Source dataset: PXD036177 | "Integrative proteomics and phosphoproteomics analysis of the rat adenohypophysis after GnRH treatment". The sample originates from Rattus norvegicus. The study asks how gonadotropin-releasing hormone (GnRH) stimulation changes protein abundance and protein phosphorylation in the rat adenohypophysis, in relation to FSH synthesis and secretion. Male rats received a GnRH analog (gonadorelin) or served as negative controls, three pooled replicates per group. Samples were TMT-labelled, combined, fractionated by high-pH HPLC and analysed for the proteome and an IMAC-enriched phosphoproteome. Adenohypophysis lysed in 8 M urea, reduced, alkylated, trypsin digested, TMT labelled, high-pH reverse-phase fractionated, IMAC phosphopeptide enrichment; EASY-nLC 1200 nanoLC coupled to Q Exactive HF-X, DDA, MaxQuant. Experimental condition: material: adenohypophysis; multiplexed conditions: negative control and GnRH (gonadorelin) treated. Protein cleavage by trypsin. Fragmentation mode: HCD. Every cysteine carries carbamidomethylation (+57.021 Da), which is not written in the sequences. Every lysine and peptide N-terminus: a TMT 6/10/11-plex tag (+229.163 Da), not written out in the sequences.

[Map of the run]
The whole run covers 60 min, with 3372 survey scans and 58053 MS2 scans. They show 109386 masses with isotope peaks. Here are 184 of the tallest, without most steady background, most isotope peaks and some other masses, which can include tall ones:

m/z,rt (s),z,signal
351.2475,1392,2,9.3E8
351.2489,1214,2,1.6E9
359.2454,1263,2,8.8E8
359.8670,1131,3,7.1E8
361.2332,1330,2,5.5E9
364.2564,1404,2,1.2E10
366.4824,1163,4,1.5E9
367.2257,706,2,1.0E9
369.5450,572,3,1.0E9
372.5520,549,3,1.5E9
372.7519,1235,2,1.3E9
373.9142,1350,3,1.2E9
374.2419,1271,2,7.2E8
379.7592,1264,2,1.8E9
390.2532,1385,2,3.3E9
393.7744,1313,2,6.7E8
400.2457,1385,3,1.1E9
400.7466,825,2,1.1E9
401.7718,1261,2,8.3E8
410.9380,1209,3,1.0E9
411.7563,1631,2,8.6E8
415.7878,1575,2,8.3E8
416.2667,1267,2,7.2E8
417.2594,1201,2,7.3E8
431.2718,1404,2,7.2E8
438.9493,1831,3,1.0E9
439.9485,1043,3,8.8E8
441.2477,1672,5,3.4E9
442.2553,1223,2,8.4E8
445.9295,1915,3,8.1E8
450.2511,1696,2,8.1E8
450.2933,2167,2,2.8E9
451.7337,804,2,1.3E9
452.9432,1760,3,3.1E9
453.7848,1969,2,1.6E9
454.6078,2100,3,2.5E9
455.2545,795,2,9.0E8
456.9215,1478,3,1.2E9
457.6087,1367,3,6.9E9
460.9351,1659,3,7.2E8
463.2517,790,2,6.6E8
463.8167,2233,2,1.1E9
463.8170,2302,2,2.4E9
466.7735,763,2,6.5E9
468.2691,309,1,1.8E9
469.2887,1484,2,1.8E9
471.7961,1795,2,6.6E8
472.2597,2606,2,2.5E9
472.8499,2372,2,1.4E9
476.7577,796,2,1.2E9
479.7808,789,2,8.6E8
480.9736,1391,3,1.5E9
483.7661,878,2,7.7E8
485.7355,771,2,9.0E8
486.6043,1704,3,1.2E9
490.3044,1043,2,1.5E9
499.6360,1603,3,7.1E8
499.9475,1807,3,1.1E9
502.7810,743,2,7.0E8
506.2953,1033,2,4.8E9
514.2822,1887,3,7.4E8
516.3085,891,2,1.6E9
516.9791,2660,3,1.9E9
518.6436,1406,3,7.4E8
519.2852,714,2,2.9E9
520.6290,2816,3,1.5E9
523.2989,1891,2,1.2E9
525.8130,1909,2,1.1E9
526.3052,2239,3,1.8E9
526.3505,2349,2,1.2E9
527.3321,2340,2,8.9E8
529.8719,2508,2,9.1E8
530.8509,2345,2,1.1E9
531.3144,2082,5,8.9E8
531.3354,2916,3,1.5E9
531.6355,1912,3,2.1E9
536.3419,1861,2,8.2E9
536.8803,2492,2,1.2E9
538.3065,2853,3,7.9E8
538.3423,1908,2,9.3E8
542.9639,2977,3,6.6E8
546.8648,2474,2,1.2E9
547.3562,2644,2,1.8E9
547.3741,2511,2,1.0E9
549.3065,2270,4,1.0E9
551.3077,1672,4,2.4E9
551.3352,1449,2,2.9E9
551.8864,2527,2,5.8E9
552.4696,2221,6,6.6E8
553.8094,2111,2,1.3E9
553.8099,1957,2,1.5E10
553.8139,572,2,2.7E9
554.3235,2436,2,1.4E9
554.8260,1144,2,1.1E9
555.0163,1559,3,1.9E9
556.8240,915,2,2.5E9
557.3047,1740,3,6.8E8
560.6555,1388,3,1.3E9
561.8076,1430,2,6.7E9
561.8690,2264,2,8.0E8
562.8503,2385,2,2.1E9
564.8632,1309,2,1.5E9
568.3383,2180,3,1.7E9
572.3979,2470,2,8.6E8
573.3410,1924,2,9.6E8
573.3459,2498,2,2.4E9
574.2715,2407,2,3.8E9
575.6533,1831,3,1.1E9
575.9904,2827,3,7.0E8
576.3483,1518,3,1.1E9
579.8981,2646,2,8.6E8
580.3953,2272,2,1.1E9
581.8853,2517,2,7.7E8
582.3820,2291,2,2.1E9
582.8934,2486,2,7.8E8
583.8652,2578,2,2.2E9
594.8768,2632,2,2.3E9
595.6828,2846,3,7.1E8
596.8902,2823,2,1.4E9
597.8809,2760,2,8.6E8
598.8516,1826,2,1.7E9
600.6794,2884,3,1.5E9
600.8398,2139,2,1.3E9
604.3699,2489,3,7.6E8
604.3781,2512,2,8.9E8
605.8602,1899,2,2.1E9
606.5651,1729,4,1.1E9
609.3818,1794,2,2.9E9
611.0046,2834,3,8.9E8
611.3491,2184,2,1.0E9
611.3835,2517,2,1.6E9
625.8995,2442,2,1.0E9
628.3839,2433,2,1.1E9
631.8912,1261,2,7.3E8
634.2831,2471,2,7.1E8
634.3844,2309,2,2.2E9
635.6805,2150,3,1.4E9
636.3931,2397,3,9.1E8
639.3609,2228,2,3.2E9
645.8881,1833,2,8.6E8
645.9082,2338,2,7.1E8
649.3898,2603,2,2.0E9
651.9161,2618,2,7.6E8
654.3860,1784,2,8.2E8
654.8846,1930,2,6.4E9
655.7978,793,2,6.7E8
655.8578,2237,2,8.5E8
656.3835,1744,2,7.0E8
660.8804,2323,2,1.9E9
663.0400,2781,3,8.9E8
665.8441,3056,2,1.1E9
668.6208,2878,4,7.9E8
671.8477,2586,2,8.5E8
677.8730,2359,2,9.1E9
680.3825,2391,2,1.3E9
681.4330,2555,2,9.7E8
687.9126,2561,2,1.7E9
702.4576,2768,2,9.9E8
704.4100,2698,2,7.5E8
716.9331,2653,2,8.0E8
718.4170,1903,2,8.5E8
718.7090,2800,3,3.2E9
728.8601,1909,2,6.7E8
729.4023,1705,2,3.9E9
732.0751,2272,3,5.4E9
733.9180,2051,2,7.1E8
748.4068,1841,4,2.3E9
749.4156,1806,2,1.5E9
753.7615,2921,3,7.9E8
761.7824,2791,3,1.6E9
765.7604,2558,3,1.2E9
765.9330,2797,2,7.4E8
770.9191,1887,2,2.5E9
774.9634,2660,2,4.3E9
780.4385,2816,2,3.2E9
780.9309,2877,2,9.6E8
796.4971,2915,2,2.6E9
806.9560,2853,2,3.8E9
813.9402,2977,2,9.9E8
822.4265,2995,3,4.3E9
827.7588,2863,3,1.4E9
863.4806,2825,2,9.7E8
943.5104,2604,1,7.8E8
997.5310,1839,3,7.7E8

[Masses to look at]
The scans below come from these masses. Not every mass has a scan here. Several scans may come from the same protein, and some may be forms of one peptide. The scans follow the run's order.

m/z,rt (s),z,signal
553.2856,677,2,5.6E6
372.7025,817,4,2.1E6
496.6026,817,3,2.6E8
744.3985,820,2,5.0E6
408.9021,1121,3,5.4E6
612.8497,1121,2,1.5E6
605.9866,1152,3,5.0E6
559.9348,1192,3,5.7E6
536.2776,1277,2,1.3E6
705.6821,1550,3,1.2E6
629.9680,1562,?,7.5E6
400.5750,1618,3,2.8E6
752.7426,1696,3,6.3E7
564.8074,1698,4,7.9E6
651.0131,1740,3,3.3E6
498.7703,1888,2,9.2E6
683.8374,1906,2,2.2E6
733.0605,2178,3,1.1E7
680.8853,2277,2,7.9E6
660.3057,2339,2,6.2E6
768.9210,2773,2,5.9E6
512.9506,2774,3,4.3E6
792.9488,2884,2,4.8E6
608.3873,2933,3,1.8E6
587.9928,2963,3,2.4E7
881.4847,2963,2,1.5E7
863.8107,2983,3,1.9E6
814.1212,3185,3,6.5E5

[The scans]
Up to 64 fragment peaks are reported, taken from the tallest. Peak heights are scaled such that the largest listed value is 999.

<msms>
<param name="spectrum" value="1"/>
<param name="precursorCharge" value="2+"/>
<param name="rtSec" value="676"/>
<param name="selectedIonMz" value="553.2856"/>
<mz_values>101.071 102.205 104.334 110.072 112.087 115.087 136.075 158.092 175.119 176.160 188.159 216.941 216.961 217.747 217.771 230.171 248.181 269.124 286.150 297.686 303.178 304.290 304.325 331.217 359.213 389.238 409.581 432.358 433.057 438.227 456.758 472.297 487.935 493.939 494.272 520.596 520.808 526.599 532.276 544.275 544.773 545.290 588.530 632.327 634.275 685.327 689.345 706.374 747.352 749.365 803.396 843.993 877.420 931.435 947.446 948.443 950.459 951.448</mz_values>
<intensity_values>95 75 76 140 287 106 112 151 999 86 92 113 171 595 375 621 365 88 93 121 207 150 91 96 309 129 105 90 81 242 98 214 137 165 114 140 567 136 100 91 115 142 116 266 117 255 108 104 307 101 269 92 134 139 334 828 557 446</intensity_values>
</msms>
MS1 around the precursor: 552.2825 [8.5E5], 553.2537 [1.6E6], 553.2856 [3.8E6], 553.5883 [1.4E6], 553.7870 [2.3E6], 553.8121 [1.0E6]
Match: ELCGNQR [98%]
Ion assignments:
101.07: immonium Q
112.09: immonium R-NH3
158.09: y1-NH3
175.12: y1
230.17: tag ion
286.15: y2-NH3
303.18: y2
331.22: a1
359.21: b1
472.30: b2
544.28: precursor-H2O++
544.77: precursor-NH3++
632.33: b3
634.28: y5
689.35: b4
747.35: y6
803.40: b5
931.44: b6

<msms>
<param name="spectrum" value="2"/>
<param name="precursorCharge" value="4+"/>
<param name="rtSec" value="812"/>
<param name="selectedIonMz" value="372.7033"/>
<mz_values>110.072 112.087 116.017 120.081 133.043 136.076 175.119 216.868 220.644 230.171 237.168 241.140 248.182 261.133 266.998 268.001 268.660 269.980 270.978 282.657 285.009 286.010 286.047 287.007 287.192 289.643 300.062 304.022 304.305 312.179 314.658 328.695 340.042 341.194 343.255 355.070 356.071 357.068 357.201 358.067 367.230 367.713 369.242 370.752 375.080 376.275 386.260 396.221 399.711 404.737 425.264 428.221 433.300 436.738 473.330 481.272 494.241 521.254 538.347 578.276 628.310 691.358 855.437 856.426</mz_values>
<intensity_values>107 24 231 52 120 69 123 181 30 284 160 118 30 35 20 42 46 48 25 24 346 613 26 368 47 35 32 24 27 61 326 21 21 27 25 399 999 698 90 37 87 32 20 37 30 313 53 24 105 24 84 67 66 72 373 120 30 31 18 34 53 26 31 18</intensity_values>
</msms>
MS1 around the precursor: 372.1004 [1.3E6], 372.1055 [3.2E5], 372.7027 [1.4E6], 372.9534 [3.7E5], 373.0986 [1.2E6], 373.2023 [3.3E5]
Match: HNM(+15.99)LGGCPK [99%]
Ion assignments:
110.07: immonium H
133.04: immonium C(cam)
230.17: tag ion
237.17: y2++
241.14: b2++
314.66: b3++
367.23: b1
376.28: y1
399.71: b5++
428.22: b6++
473.33: y2
481.27: b2
628.31: b3
855.44: b6

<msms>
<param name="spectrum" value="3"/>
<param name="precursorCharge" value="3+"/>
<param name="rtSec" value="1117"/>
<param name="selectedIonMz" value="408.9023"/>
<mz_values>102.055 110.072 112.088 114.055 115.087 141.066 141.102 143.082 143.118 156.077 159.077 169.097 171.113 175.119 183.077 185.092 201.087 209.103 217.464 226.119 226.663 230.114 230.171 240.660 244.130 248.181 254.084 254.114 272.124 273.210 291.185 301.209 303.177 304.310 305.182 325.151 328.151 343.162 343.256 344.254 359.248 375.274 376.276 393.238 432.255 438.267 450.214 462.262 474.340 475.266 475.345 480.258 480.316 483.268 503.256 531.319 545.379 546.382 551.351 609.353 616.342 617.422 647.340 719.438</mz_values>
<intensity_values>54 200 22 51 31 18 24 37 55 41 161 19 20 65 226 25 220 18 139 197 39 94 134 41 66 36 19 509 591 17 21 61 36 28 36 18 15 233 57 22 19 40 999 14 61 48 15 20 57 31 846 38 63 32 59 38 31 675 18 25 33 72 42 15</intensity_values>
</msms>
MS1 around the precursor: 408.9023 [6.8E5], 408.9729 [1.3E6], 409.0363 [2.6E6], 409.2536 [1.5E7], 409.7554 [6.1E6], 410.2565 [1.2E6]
Match: LHELAEQR [90%]
Ion assignments:
102.06: immonium E
110.07: immonium H
112.09: immonium R-NH3
175.12: y1
230.17: tag ion
240.66: b2++
303.18: y2
305.18: b3++
343.26: b1
480.32: b2
503.26: y4
609.35: b3
616.34: y5

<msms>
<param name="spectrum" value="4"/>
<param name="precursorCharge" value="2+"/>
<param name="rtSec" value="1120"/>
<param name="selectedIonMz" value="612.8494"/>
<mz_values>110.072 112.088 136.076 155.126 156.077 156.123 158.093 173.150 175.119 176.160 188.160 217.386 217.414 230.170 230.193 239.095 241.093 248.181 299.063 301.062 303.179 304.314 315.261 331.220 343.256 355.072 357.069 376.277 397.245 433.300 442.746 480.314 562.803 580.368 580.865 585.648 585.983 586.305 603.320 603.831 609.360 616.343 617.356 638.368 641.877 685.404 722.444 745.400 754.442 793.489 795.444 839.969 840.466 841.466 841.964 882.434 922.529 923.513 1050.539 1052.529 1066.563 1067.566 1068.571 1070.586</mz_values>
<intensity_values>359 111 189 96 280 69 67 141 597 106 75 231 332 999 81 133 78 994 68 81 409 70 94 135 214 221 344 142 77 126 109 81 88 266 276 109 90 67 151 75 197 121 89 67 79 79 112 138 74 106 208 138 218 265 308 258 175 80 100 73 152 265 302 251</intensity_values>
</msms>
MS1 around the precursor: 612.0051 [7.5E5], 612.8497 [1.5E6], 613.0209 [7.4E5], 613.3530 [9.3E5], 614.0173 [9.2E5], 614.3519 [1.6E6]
The same neutral mass as scan 3, at another charge and at about the same time. The peaks in common include that scan's b1, b2, b3, y1, y2 and y5.
Match: LHELAEQR [99%]
Ion assignments:
110.07: immonium H
112.09: immonium R-NH3
158.09: y1-NH3
175.12: y1
230.17: tag ion
303.18: y2
315.26: a1
343.26: b1
397.25: b5++
480.31: b2
609.36: b3
616.34: y5
722.44: b4
745.40: y6
793.49: b5
882.43: y7
922.53: b6

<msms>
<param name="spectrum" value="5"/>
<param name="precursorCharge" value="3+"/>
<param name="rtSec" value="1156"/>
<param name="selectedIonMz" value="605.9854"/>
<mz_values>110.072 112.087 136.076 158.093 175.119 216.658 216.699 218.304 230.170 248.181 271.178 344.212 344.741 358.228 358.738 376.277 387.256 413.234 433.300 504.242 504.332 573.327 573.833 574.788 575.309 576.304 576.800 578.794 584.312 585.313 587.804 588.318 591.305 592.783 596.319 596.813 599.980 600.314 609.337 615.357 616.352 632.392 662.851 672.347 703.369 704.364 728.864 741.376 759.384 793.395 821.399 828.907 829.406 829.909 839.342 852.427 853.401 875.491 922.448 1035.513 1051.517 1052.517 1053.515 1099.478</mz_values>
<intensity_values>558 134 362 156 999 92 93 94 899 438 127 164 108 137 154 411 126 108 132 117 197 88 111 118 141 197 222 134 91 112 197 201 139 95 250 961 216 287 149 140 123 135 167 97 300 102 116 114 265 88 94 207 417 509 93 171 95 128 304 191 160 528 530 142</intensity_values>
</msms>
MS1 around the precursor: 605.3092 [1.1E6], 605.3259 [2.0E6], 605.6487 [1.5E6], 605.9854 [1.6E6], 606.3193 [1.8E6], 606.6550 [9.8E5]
Match: NIMDHTNEQQK [99%]
Ion assignments:
110.07: immonium H
230.17: tag ion
344.21: b1
376.28: y1
504.33: y2
592.78: b8++
599.98: precursor-H2O+++
600.31: precursor-NH3+++
615.36: y3-NH3
632.39: y3
703.37: b4
875.49: y5

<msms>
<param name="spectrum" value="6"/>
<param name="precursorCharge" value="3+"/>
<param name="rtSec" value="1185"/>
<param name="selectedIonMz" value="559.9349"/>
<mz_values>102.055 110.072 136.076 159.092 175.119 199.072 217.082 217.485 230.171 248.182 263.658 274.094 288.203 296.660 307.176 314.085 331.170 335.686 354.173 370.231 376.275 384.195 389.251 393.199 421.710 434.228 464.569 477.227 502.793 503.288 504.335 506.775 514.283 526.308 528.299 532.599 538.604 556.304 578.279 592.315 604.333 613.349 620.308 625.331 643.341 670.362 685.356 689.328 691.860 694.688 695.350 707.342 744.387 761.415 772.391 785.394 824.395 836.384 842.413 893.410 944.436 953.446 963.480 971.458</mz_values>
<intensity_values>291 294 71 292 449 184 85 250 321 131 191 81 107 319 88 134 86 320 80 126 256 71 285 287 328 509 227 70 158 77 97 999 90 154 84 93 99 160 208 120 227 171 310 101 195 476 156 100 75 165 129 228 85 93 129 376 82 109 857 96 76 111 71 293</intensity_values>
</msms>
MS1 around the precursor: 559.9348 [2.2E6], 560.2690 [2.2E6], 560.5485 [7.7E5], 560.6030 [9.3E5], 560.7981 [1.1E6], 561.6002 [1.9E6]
Match: none found

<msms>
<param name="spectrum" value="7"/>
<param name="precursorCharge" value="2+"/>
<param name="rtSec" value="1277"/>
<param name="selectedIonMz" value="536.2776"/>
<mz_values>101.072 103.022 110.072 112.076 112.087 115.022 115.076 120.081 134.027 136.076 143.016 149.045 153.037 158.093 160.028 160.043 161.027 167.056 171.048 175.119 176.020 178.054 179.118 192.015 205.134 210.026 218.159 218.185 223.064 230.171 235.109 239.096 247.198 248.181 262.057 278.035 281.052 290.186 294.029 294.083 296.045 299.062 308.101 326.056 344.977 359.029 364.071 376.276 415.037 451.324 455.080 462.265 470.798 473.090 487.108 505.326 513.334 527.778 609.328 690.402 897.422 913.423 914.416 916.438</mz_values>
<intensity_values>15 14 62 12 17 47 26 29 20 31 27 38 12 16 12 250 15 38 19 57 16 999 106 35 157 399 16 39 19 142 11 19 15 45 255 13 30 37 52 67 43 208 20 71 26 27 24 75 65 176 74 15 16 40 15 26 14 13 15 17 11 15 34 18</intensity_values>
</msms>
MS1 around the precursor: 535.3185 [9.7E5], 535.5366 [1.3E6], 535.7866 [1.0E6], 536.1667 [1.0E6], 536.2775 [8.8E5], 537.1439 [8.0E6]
Match: TMFSSNR [75%]
Ion assignments:
112.09: immonium R-NH3
120.08: immonium F
158.09: y1-NH3
175.12: y1
230.17: tag ion
462.27: b2
609.33: b3
897.42: b6

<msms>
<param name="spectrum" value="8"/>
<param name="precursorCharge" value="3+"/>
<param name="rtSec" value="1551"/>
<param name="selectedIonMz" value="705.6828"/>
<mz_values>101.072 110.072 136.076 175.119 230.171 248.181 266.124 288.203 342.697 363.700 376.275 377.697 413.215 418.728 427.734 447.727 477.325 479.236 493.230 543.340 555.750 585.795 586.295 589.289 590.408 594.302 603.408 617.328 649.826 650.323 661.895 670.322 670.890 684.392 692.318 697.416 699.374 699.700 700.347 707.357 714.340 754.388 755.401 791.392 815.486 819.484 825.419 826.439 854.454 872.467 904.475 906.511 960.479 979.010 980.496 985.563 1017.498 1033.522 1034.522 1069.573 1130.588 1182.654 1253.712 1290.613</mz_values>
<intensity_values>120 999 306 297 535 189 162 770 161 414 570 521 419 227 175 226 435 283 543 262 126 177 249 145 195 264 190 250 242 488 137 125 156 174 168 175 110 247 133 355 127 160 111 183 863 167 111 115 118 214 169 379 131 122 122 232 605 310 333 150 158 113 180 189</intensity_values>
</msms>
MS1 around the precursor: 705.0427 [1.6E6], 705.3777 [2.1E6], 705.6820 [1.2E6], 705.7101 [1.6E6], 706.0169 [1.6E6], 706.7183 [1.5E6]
Match: VQCHACIGGTNVGEDIR [99%]
Ion assignments:
101.07: immonium Q
110.07: immonium H
175.12: y1
230.17: tag ion
288.20: y2
377.70: b4++
413.22: b5++
493.23: b6++
589.29: y5
617.33: b3
714.34: b11++
754.39: b4
825.42: b5
960.48: y9
1017.50: y10
1130.59: y11
1290.61: y12

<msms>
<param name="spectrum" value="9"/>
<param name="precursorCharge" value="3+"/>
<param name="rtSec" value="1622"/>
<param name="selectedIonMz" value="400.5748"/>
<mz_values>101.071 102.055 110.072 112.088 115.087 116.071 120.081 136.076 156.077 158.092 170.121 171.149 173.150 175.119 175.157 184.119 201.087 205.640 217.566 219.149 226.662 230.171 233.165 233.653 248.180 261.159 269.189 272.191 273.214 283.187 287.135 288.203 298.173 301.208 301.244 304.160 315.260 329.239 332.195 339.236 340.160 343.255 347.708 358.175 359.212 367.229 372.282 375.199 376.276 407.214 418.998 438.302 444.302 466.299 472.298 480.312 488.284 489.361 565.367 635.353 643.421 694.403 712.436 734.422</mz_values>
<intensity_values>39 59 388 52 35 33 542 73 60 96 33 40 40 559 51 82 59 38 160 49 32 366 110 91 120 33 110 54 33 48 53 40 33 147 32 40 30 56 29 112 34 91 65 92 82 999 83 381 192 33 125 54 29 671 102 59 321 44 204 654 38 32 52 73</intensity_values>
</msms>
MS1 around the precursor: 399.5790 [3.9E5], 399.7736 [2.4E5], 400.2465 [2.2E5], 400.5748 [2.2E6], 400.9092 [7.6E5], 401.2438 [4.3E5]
Match: HVVFIAQ(+0.98)R [99%]
Ion assignments:
110.07: immonium H
112.09: immonium R-NH3
120.08: immonium F
158.09: y1-NH3
175.12: y1
184.12: b1++
201.09: internal AQ(+0.98)
230.17: tag ion
233.17: internal FI-CO
233.65: b2++
261.16: internal FI
283.19: b3++
287.14: y2-NH3
304.16: y2
332.20: internal FIA
339.24: a1
358.18: y3-NH3
367.23: b1
375.20: y3
438.30: a2
466.30: b2
488.28: y4
565.37: b3
635.35: y5
712.44: b4
734.42: y6

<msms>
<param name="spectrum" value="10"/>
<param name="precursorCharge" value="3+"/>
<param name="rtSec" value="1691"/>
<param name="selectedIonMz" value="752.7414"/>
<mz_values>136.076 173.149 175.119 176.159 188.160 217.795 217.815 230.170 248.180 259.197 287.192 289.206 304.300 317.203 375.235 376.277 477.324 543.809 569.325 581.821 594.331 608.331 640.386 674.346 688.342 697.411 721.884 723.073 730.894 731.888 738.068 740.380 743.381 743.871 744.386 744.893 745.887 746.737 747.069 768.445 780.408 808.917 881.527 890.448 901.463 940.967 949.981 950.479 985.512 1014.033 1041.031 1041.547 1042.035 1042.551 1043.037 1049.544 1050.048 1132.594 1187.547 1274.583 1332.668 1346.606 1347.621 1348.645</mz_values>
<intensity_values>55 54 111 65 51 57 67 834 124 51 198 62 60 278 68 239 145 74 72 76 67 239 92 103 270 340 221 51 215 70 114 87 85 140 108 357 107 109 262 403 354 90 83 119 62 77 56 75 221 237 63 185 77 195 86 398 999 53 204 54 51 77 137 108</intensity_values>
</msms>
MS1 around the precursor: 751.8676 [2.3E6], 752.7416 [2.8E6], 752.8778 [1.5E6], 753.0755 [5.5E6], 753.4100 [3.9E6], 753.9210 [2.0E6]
Match: GPANCKECIAGYTK [99%]
Ion assignments:
136.08: immonium Y
230.17: tag ion
259.20: a1
287.19: b1
376.28: y1
477.32: y2
543.81: b6++
569.33: b4
608.33: b7++
640.39: y3
688.34: b8++
697.41: y4
744.89: b9++
746.74: precursor-H2O+++
747.07: precursor-NH3+++
768.45: y5
780.41: b10++
808.92: b11++
881.53: y6
890.45: b12++
901.46: y11++
940.97: b13++
985.51: y13++
1041.55: y7
1042.55: y7 M+1

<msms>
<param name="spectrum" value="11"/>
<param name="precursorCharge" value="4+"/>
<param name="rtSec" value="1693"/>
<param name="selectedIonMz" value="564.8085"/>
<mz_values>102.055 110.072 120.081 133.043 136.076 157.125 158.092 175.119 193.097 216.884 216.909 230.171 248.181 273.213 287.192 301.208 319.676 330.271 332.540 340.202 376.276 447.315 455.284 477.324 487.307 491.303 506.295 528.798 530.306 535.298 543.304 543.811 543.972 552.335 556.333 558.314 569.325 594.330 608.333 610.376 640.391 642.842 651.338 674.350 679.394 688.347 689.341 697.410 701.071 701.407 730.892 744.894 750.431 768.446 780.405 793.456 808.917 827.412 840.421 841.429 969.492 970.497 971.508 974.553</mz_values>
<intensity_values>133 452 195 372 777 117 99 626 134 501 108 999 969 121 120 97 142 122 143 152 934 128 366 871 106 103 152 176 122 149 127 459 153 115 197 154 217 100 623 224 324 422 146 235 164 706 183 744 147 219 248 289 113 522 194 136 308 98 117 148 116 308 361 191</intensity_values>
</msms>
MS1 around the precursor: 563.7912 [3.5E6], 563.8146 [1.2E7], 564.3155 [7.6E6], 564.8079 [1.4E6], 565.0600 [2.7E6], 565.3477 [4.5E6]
The same neutral mass as scan 10, at another charge and at about the same time. Shared peaks include scan 10's b9++, b10++, b11++, y1, y2, y3, y4 and y5.
Match: GPANCKECIAGYTK [99%]
Ion assignments:
102.06: immonium E
133.04: immonium C(cam)
136.08: immonium Y
230.17: tag ion
287.19: b1
340.20: y4-H2O++
376.28: y1
455.28: b3
477.32: y2
487.31: internal KE
535.30: b6-NH3++
543.81: b6++
569.33: b4
608.33: b7++
640.39: y3
679.39: y4-H2O
688.35: b8++
697.41: y4
744.89: b9++
750.43: y5-H2O
768.45: y5
780.41: b10++
808.92: b11++

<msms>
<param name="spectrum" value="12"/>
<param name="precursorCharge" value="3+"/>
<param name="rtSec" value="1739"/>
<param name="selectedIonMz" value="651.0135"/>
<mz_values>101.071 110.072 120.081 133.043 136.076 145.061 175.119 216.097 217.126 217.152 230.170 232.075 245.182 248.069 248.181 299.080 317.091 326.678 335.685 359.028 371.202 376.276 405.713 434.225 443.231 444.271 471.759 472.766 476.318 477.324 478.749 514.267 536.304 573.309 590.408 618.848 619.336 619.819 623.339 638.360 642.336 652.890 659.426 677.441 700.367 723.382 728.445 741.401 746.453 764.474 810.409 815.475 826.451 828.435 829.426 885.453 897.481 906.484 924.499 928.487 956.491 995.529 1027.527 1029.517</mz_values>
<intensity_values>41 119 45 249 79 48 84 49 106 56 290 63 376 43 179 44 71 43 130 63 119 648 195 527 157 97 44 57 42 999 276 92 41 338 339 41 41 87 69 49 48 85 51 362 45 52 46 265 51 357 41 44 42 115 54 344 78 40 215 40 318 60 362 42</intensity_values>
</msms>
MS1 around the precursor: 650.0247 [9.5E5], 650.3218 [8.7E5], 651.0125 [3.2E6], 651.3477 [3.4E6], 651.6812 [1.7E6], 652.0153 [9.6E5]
Match: VDEPASGAACSSLTK [99%]
Ion assignments:
133.04: immonium C(cam)
145.06: internal SG
216.10: internal ASG
230.17: tag ion
232.08: internal AC
248.07: internal CS
376.28: y1
444.27: b2
477.32: y2
573.31: b3
590.41: y3
659.43: y4-H2O
677.44: y4
723.38: b5-H2O
741.40: b5
764.47: y5
828.44: b6
885.45: b7
924.50: y6
956.49: b8
1027.53: b9

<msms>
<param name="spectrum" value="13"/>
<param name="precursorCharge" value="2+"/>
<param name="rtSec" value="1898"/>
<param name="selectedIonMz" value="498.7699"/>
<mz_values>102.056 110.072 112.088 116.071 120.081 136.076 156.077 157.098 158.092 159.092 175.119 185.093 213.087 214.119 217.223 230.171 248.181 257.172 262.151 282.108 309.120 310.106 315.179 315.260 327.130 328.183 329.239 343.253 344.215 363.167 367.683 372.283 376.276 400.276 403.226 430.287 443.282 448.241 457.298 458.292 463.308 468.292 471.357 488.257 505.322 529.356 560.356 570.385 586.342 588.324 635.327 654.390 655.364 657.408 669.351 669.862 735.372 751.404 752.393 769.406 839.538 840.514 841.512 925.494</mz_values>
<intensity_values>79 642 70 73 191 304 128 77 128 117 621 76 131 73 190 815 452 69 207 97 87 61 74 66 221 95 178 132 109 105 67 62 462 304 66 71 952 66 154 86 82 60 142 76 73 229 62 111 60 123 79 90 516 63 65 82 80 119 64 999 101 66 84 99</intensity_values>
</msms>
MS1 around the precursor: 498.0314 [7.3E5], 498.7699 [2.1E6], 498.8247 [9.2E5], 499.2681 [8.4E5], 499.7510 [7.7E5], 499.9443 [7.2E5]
Match: unknown

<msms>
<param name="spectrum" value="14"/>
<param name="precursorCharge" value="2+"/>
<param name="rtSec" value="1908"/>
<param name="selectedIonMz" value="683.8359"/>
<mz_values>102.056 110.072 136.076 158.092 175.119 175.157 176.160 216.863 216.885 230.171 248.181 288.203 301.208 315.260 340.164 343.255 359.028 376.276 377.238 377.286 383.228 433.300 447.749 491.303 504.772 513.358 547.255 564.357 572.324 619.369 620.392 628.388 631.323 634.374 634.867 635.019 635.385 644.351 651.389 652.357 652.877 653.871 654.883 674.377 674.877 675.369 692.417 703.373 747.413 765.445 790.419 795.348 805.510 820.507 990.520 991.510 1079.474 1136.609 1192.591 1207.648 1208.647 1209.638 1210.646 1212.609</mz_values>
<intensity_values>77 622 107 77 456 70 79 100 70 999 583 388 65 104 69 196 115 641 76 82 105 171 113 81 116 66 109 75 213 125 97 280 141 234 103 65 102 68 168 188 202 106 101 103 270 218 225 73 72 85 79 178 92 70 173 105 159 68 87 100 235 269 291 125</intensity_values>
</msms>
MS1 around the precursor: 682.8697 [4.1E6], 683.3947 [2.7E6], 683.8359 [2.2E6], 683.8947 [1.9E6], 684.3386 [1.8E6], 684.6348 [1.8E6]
Match: LNDMSCELR [99%]
Ion assignments:
102.06: immonium E
158.09: y1-NH3
175.12: y1
230.17: tag ion
288.20: y2
315.26: a1
343.26: b1
572.32: b3
675.37: a4
703.37: b4
795.35: y6
1079.47: b7

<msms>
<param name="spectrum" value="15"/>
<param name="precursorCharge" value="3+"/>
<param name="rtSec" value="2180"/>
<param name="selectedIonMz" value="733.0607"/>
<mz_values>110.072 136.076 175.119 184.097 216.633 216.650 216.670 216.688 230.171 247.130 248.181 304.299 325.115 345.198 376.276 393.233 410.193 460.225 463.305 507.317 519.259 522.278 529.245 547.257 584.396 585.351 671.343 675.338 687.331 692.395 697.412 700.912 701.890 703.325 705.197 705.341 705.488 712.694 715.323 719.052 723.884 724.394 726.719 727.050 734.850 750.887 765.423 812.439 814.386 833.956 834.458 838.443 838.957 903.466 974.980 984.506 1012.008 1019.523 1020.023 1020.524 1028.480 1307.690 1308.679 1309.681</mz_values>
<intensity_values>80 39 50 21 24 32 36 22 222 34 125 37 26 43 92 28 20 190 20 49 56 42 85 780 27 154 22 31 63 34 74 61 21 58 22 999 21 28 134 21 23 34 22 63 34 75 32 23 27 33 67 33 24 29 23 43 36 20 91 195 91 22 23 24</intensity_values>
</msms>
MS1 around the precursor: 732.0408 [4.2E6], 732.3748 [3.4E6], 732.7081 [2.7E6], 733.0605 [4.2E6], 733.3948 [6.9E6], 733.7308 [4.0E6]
Match: YEYEVDKDFSSK [99%]
Ion assignments:
136.08: immonium Y
230.17: tag ion
376.28: y1
393.23: b1
463.31: y2
522.28: b2
585.35: y6++
692.40: y8++
697.41: y4
727.05: precursor-H2O+++
750.89: b8++
812.44: y5
814.39: b4
838.44: y10++
1028.48: b6

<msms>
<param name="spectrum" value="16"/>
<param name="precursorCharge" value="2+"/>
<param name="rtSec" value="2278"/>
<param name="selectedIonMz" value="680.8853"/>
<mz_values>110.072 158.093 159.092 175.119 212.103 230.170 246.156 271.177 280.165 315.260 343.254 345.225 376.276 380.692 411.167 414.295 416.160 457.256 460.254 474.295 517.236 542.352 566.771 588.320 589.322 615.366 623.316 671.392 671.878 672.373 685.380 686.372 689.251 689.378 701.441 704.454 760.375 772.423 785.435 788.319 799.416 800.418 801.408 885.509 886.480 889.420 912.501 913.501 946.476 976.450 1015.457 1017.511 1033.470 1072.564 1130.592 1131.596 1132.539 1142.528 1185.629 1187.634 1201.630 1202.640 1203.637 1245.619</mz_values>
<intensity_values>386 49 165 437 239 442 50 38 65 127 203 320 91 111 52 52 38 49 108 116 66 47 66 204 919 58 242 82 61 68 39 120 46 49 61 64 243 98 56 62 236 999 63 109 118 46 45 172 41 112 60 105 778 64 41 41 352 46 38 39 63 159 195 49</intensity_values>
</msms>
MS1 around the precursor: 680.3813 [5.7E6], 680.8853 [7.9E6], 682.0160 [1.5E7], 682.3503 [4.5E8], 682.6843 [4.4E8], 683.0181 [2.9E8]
Match: LAQENTWLR at M+1 [99%]
Ion assignments:
158.09: y1-NH3
159.09: immonium W
175.12: y1
230.17: tag ion
271.18: y2-NH3
315.26: a1
343.25: b1
414.30: b2
457.26: y3-NH3
542.35: b3
671.39: b4
689.38: y5
785.44: b5
886.48: b6
946.48: y7
1017.51: y8
1072.56: b7

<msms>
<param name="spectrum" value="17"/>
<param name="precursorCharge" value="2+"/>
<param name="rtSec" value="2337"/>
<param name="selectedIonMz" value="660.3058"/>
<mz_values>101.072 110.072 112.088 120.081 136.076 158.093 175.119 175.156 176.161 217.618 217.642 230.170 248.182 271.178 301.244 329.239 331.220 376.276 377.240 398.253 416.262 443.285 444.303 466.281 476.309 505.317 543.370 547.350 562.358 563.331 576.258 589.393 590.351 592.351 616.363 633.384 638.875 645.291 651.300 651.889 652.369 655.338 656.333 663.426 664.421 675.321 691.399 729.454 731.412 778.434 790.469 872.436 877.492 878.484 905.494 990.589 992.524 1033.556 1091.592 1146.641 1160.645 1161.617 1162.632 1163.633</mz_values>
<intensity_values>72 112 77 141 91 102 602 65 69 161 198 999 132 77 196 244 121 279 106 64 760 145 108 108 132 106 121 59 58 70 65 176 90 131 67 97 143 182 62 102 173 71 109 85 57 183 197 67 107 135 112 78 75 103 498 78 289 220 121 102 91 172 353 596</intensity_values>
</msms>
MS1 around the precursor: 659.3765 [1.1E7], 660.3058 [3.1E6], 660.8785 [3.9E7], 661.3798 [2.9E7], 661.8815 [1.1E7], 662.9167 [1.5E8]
Match: unassigned
Part of the spectrum fits: VNFTVDQIR, charge 2, m/z 660.88; its peaks: y1 175.12, y3 416.26, b2 443.29, b3 590.35, b4 691.40, b5 790.47, b6 905.49, b7 1033.56, b8 1146.64

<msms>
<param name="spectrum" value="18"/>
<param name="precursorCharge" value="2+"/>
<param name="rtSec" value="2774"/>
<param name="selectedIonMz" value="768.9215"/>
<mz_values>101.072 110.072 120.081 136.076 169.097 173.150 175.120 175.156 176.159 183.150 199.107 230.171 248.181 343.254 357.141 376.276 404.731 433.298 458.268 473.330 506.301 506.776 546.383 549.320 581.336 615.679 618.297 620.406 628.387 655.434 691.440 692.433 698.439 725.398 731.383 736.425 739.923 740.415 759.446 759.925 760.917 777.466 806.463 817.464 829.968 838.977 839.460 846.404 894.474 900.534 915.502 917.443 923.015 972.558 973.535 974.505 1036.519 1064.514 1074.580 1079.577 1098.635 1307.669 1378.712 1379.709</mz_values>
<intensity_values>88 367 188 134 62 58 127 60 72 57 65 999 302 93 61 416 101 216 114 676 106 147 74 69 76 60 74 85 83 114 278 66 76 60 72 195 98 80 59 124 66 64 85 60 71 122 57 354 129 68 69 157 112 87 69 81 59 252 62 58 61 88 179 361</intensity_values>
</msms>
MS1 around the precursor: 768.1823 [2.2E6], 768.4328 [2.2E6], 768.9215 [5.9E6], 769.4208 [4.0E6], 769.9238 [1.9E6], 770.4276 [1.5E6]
Match: PMCLDAFPK [99%]
Ion assignments:
120.08: immonium F
230.17: tag ion
376.28: y1
458.27: b2
473.33: y2
618.30: b3
620.41: y3
691.44: y4
731.38: b4
759.93: precursor-H2O++
806.46: y5
846.40: b5
917.44: b6
1036.52: a7
1064.51: b7
1079.58: y7

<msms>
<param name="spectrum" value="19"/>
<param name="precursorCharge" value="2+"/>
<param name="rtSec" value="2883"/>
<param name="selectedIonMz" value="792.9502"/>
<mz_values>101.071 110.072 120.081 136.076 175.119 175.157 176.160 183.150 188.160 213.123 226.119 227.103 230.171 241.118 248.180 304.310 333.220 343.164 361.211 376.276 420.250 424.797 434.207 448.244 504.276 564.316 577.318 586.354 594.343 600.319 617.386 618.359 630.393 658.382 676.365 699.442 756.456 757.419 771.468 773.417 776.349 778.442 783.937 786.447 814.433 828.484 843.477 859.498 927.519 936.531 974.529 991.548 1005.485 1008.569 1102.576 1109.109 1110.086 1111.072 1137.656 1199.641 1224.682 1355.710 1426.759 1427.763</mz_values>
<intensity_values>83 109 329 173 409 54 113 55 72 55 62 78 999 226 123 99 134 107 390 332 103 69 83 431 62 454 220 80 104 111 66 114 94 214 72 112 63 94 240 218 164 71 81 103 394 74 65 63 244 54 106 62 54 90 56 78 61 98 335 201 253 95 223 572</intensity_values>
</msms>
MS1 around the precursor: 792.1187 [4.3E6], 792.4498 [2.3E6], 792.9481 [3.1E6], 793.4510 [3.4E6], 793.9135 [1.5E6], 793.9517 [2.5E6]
Match: MSPILGYW(+31.99)K [90%]
Ion assignments:
136.08: immonium Y
230.17: tag ion
333.22: a1
361.21: b1
376.28: y1
420.25: a2
448.24: b2
577.32: y2-NH3
594.34: y2
658.38: b4
757.42: y3
771.47: b5
783.94: precursor-H2O++
814.43: y4
828.48: b6
927.52: y5
991.55: b7
1137.66: y7
1224.68: y8

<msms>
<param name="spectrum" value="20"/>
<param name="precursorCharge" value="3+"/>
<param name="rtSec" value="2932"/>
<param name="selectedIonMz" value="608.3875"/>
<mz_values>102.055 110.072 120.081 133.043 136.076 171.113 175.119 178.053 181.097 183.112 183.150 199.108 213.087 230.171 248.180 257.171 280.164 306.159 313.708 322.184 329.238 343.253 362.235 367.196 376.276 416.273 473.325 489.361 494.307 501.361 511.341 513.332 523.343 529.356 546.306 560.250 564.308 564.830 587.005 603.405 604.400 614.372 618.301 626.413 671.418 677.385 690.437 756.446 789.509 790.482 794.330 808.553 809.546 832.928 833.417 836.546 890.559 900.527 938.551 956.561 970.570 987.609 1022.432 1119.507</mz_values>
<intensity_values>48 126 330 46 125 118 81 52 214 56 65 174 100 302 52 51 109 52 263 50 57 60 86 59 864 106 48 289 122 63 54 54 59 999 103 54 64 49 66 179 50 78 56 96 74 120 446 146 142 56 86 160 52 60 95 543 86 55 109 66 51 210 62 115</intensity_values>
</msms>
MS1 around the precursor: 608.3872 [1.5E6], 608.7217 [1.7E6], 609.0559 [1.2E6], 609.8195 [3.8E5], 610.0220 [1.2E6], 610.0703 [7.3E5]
Match: VSLPPIPTVSNIK [99%]
Ion assignments:
171.11: internal PT-CO
181.10: internal PT-H2O
199.11: internal PT
230.17: tag ion
329.24: b1
376.28: y1
416.27: b2
489.36: y2
494.31: y7++
501.36: a3
511.34: b3-H2O
529.36: b3
603.41: y3
626.41: b4
690.44: y4
789.51: y5
808.55: a6
836.55: b6
890.56: y6
970.57: y7-NH3
987.61: y7

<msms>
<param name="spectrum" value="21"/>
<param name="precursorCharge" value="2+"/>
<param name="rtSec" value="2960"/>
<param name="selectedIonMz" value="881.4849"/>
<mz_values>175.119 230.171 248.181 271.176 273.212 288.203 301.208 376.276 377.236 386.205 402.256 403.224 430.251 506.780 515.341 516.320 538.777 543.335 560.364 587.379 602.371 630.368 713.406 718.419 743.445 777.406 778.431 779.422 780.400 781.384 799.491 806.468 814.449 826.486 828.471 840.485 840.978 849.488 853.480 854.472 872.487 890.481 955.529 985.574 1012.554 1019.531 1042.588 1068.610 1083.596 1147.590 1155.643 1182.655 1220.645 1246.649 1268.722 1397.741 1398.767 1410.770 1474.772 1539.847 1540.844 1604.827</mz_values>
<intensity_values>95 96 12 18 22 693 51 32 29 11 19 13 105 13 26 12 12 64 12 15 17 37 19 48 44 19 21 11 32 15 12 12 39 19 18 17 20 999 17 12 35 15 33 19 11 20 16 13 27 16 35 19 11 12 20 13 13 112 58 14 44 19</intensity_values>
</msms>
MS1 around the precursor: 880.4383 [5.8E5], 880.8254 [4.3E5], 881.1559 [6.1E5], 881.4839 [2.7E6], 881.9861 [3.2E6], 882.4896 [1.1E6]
Match: AEISM(+15.99)LEGAVLDIR [99%]
Ion assignments:
175.12: y1
230.17: tag ion
271.18: y2-NH3
273.21: a1
288.20: y2
301.21: b1
386.21: y3-NH3
402.26: a2
430.25: b2
515.34: a3
516.32: y4
543.34: b3
602.37: a4
630.37: b4
713.41: b5-CH4SO
743.45: y7
777.41: b5
826.49: b6-CH4SO
849.49: precursor-CH4SO++
854.47: y8-H2O
872.49: y8
890.48: b6
955.53: b7-CH4SO
985.57: y9
1012.55: b8-CH4SO
1019.53: b7
1068.61: y10-CH4SO
1083.60: b9-CH4SO
1147.59: b9
1155.64: y11-CH4SO
1182.66: b10-CH4SO
1246.65: b10
1268.72: y12-CH4SO
1410.77: b12-CH4SO
1474.77: b12

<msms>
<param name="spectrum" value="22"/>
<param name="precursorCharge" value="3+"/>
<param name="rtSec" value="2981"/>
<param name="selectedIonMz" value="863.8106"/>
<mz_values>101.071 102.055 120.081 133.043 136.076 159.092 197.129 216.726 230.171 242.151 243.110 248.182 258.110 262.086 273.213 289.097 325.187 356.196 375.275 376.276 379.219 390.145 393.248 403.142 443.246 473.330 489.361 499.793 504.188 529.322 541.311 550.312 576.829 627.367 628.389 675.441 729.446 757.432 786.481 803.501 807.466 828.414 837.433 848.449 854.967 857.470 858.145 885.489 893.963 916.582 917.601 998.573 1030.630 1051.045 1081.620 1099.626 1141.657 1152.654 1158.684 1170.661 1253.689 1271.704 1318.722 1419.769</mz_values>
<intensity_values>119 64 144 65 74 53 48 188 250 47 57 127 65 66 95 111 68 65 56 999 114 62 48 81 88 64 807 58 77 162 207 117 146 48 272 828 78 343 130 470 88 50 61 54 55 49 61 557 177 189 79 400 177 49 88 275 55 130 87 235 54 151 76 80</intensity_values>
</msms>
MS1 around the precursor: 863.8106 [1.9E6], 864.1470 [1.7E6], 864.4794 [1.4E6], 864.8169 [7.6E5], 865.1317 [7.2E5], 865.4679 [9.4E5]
Match: GLEVEQLTATCQNLQWLK [99%]
Ion assignments:
101.07: immonium Q
102.06: immonium E
133.04: immonium C(cam)
159.09: immonium W
230.17: tag ion
242.15: internal QL
243.11: internal QN
258.11: internal EQ
262.09: internal TC
289.10: internal CQ
356.20: internal QNL
376.28: y1
390.15: internal TCQ
403.14: internal CQN
489.36: y2
504.19: internal TCQN
529.32: b3
628.39: b4
675.44: y3
757.43: b5
786.48: y4-NH3
803.50: y4
858.15: precursor-NH3+++
885.49: b6
916.58: y5
998.57: b7
1030.63: y6
1081.62: b8-H2O
1099.63: b8
1141.66: y7-NH3
1152.65: b9-H2O
1158.68: y7
1170.66: b9
1253.69: b10-H2O
1271.70: b10
1318.72: y8
1419.77: y9

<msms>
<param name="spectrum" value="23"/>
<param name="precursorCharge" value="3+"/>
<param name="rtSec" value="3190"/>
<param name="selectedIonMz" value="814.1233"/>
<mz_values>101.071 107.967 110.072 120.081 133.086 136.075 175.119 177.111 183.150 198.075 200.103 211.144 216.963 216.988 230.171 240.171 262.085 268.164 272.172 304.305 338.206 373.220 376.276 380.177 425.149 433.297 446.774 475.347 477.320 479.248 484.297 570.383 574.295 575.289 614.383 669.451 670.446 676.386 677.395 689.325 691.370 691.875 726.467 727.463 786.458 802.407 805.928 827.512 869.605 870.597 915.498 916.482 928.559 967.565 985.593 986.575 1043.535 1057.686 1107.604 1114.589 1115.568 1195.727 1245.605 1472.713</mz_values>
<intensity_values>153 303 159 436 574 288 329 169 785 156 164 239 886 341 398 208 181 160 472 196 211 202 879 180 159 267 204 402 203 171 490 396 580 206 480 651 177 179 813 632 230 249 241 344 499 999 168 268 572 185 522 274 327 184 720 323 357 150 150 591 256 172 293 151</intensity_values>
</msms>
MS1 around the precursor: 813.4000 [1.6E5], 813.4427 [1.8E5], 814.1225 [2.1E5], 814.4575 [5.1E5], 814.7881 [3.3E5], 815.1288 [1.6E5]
Match: NILVGTTGPIMAQLLDSNTPR [99%]
Ion assignments:
101.07: immonium Q
175.12: y1
230.17: tag ion
268.16: internal GPI
272.17: y2
373.22: y3
570.38: b3
574.30: y5
669.45: b4
689.33: y6
726.47: b5
802.41: y7
827.51: b6
915.50: y8
928.56: b7
967.57: b8-H2O
985.59: b8
1043.54: y9
1114.59: y10
1195.73: b10
1245.61: y11

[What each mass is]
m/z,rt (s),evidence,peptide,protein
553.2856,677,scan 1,ELCGNQR,"RCG51764, isoform CRA_e (A6K3C3)"
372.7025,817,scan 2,HNM(+15.99)LGGCPK,Glutathione S-transferase class-mu 26 kDa isozyme (P08515)
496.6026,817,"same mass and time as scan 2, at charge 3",HNM(+15.99)LGGCPK,Glutathione S-transferase class-mu 26 kDa isozyme (P08515)
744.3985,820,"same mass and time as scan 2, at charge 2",HNM(+15.99)LGGCPK,Glutathione S-transferase class-mu 26 kDa isozyme (P08515)
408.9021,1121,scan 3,LHELAEQR,Gpatch8
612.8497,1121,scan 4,LHELAEQR,Gpatch8
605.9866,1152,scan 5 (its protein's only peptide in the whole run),NIMDHTNEQQK,Kif3c (rests on one peptide)
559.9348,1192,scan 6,not assigned,-
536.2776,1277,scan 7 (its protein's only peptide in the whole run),TMFSSNR (uncertain),"Ezh2, if the peptide is right (rests on one peptide)"
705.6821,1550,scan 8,VQCHACIGGTNVGEDIR,Eif4a3
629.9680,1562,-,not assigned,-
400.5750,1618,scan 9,HVVFIAQ(+0.98)R,Rps7
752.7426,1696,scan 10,GPANCKECIAGYTK,Creld2
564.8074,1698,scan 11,GPANCKECIAGYTK,Creld2
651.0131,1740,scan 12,VDEPASGAACSSLTK,Gpatch8
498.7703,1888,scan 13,not assigned,-
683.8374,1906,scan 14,LNDMSCELR,"RCG51764, isoform CRA_e (A6K3C3)"
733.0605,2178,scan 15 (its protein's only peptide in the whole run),YEYEVDKDFSSK,Ergic2 (rests on one peptide)
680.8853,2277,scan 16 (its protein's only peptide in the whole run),LAQENTWLR at M+1,Klc3 (rests on one peptide)
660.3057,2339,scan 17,not assigned,-
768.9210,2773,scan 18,PMCLDAFPK,Glutathione S-transferase class-mu 26 kDa isozyme (P08515)
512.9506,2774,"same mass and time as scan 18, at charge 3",PMCLDAFPK,Glutathione S-transferase class-mu 26 kDa isozyme (P08515)
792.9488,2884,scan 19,MSPILGYW(+31.99)K,Glutathione S-transferase class-mu 26 kDa isozyme (P08515)
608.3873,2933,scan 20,VSLPPIPTVSNIK,Ubap1
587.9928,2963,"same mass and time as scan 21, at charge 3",AEISM(+15.99)LEGAVLDIR,Glutathione S-transferase class-mu 26 kDa isozyme (P08515)
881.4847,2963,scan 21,AEISM(+15.99)LEGAVLDIR,Glutathione S-transferase class-mu 26 kDa isozyme (P08515)
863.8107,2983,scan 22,GLEVEQLTATCQNLQWLK,"RCG51764, isoform CRA_e (A6K3C3)"
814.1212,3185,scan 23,NILVGTTGPIMAQLLDSNTPR,Ubap1

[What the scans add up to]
- Scans 1, 14 and 22: 3 peptides of RCG51764, isoform CRA_e (rCG_51764, A6K3C3). These scans cover residues 11-17, 424-432 and 707-724 of its 2488 residues.
- Scans 2, 18, 19 and 21: 4 peptides of Glutathione S-transferase class-mu 26 kDa isozyme (P08515, Schistosoma japonicum). These scans cover residues 1-9, 79-87, 90-103 and 167-175 of its 218 residues.
- Scans 3, 4 and 12: 2 peptides of G patch domain containing 8 (Gpatch8, A0A8I6G8E6). These scans cover residues 197-204 and 626-640 of its 1514 residues.
- Scans 20 and 23: 2 peptides of Ubiquitin-associated protein 1 (Ubap1, Q5XIS7). These scans cover residues 182-202 and 252-264 of its 502 residues.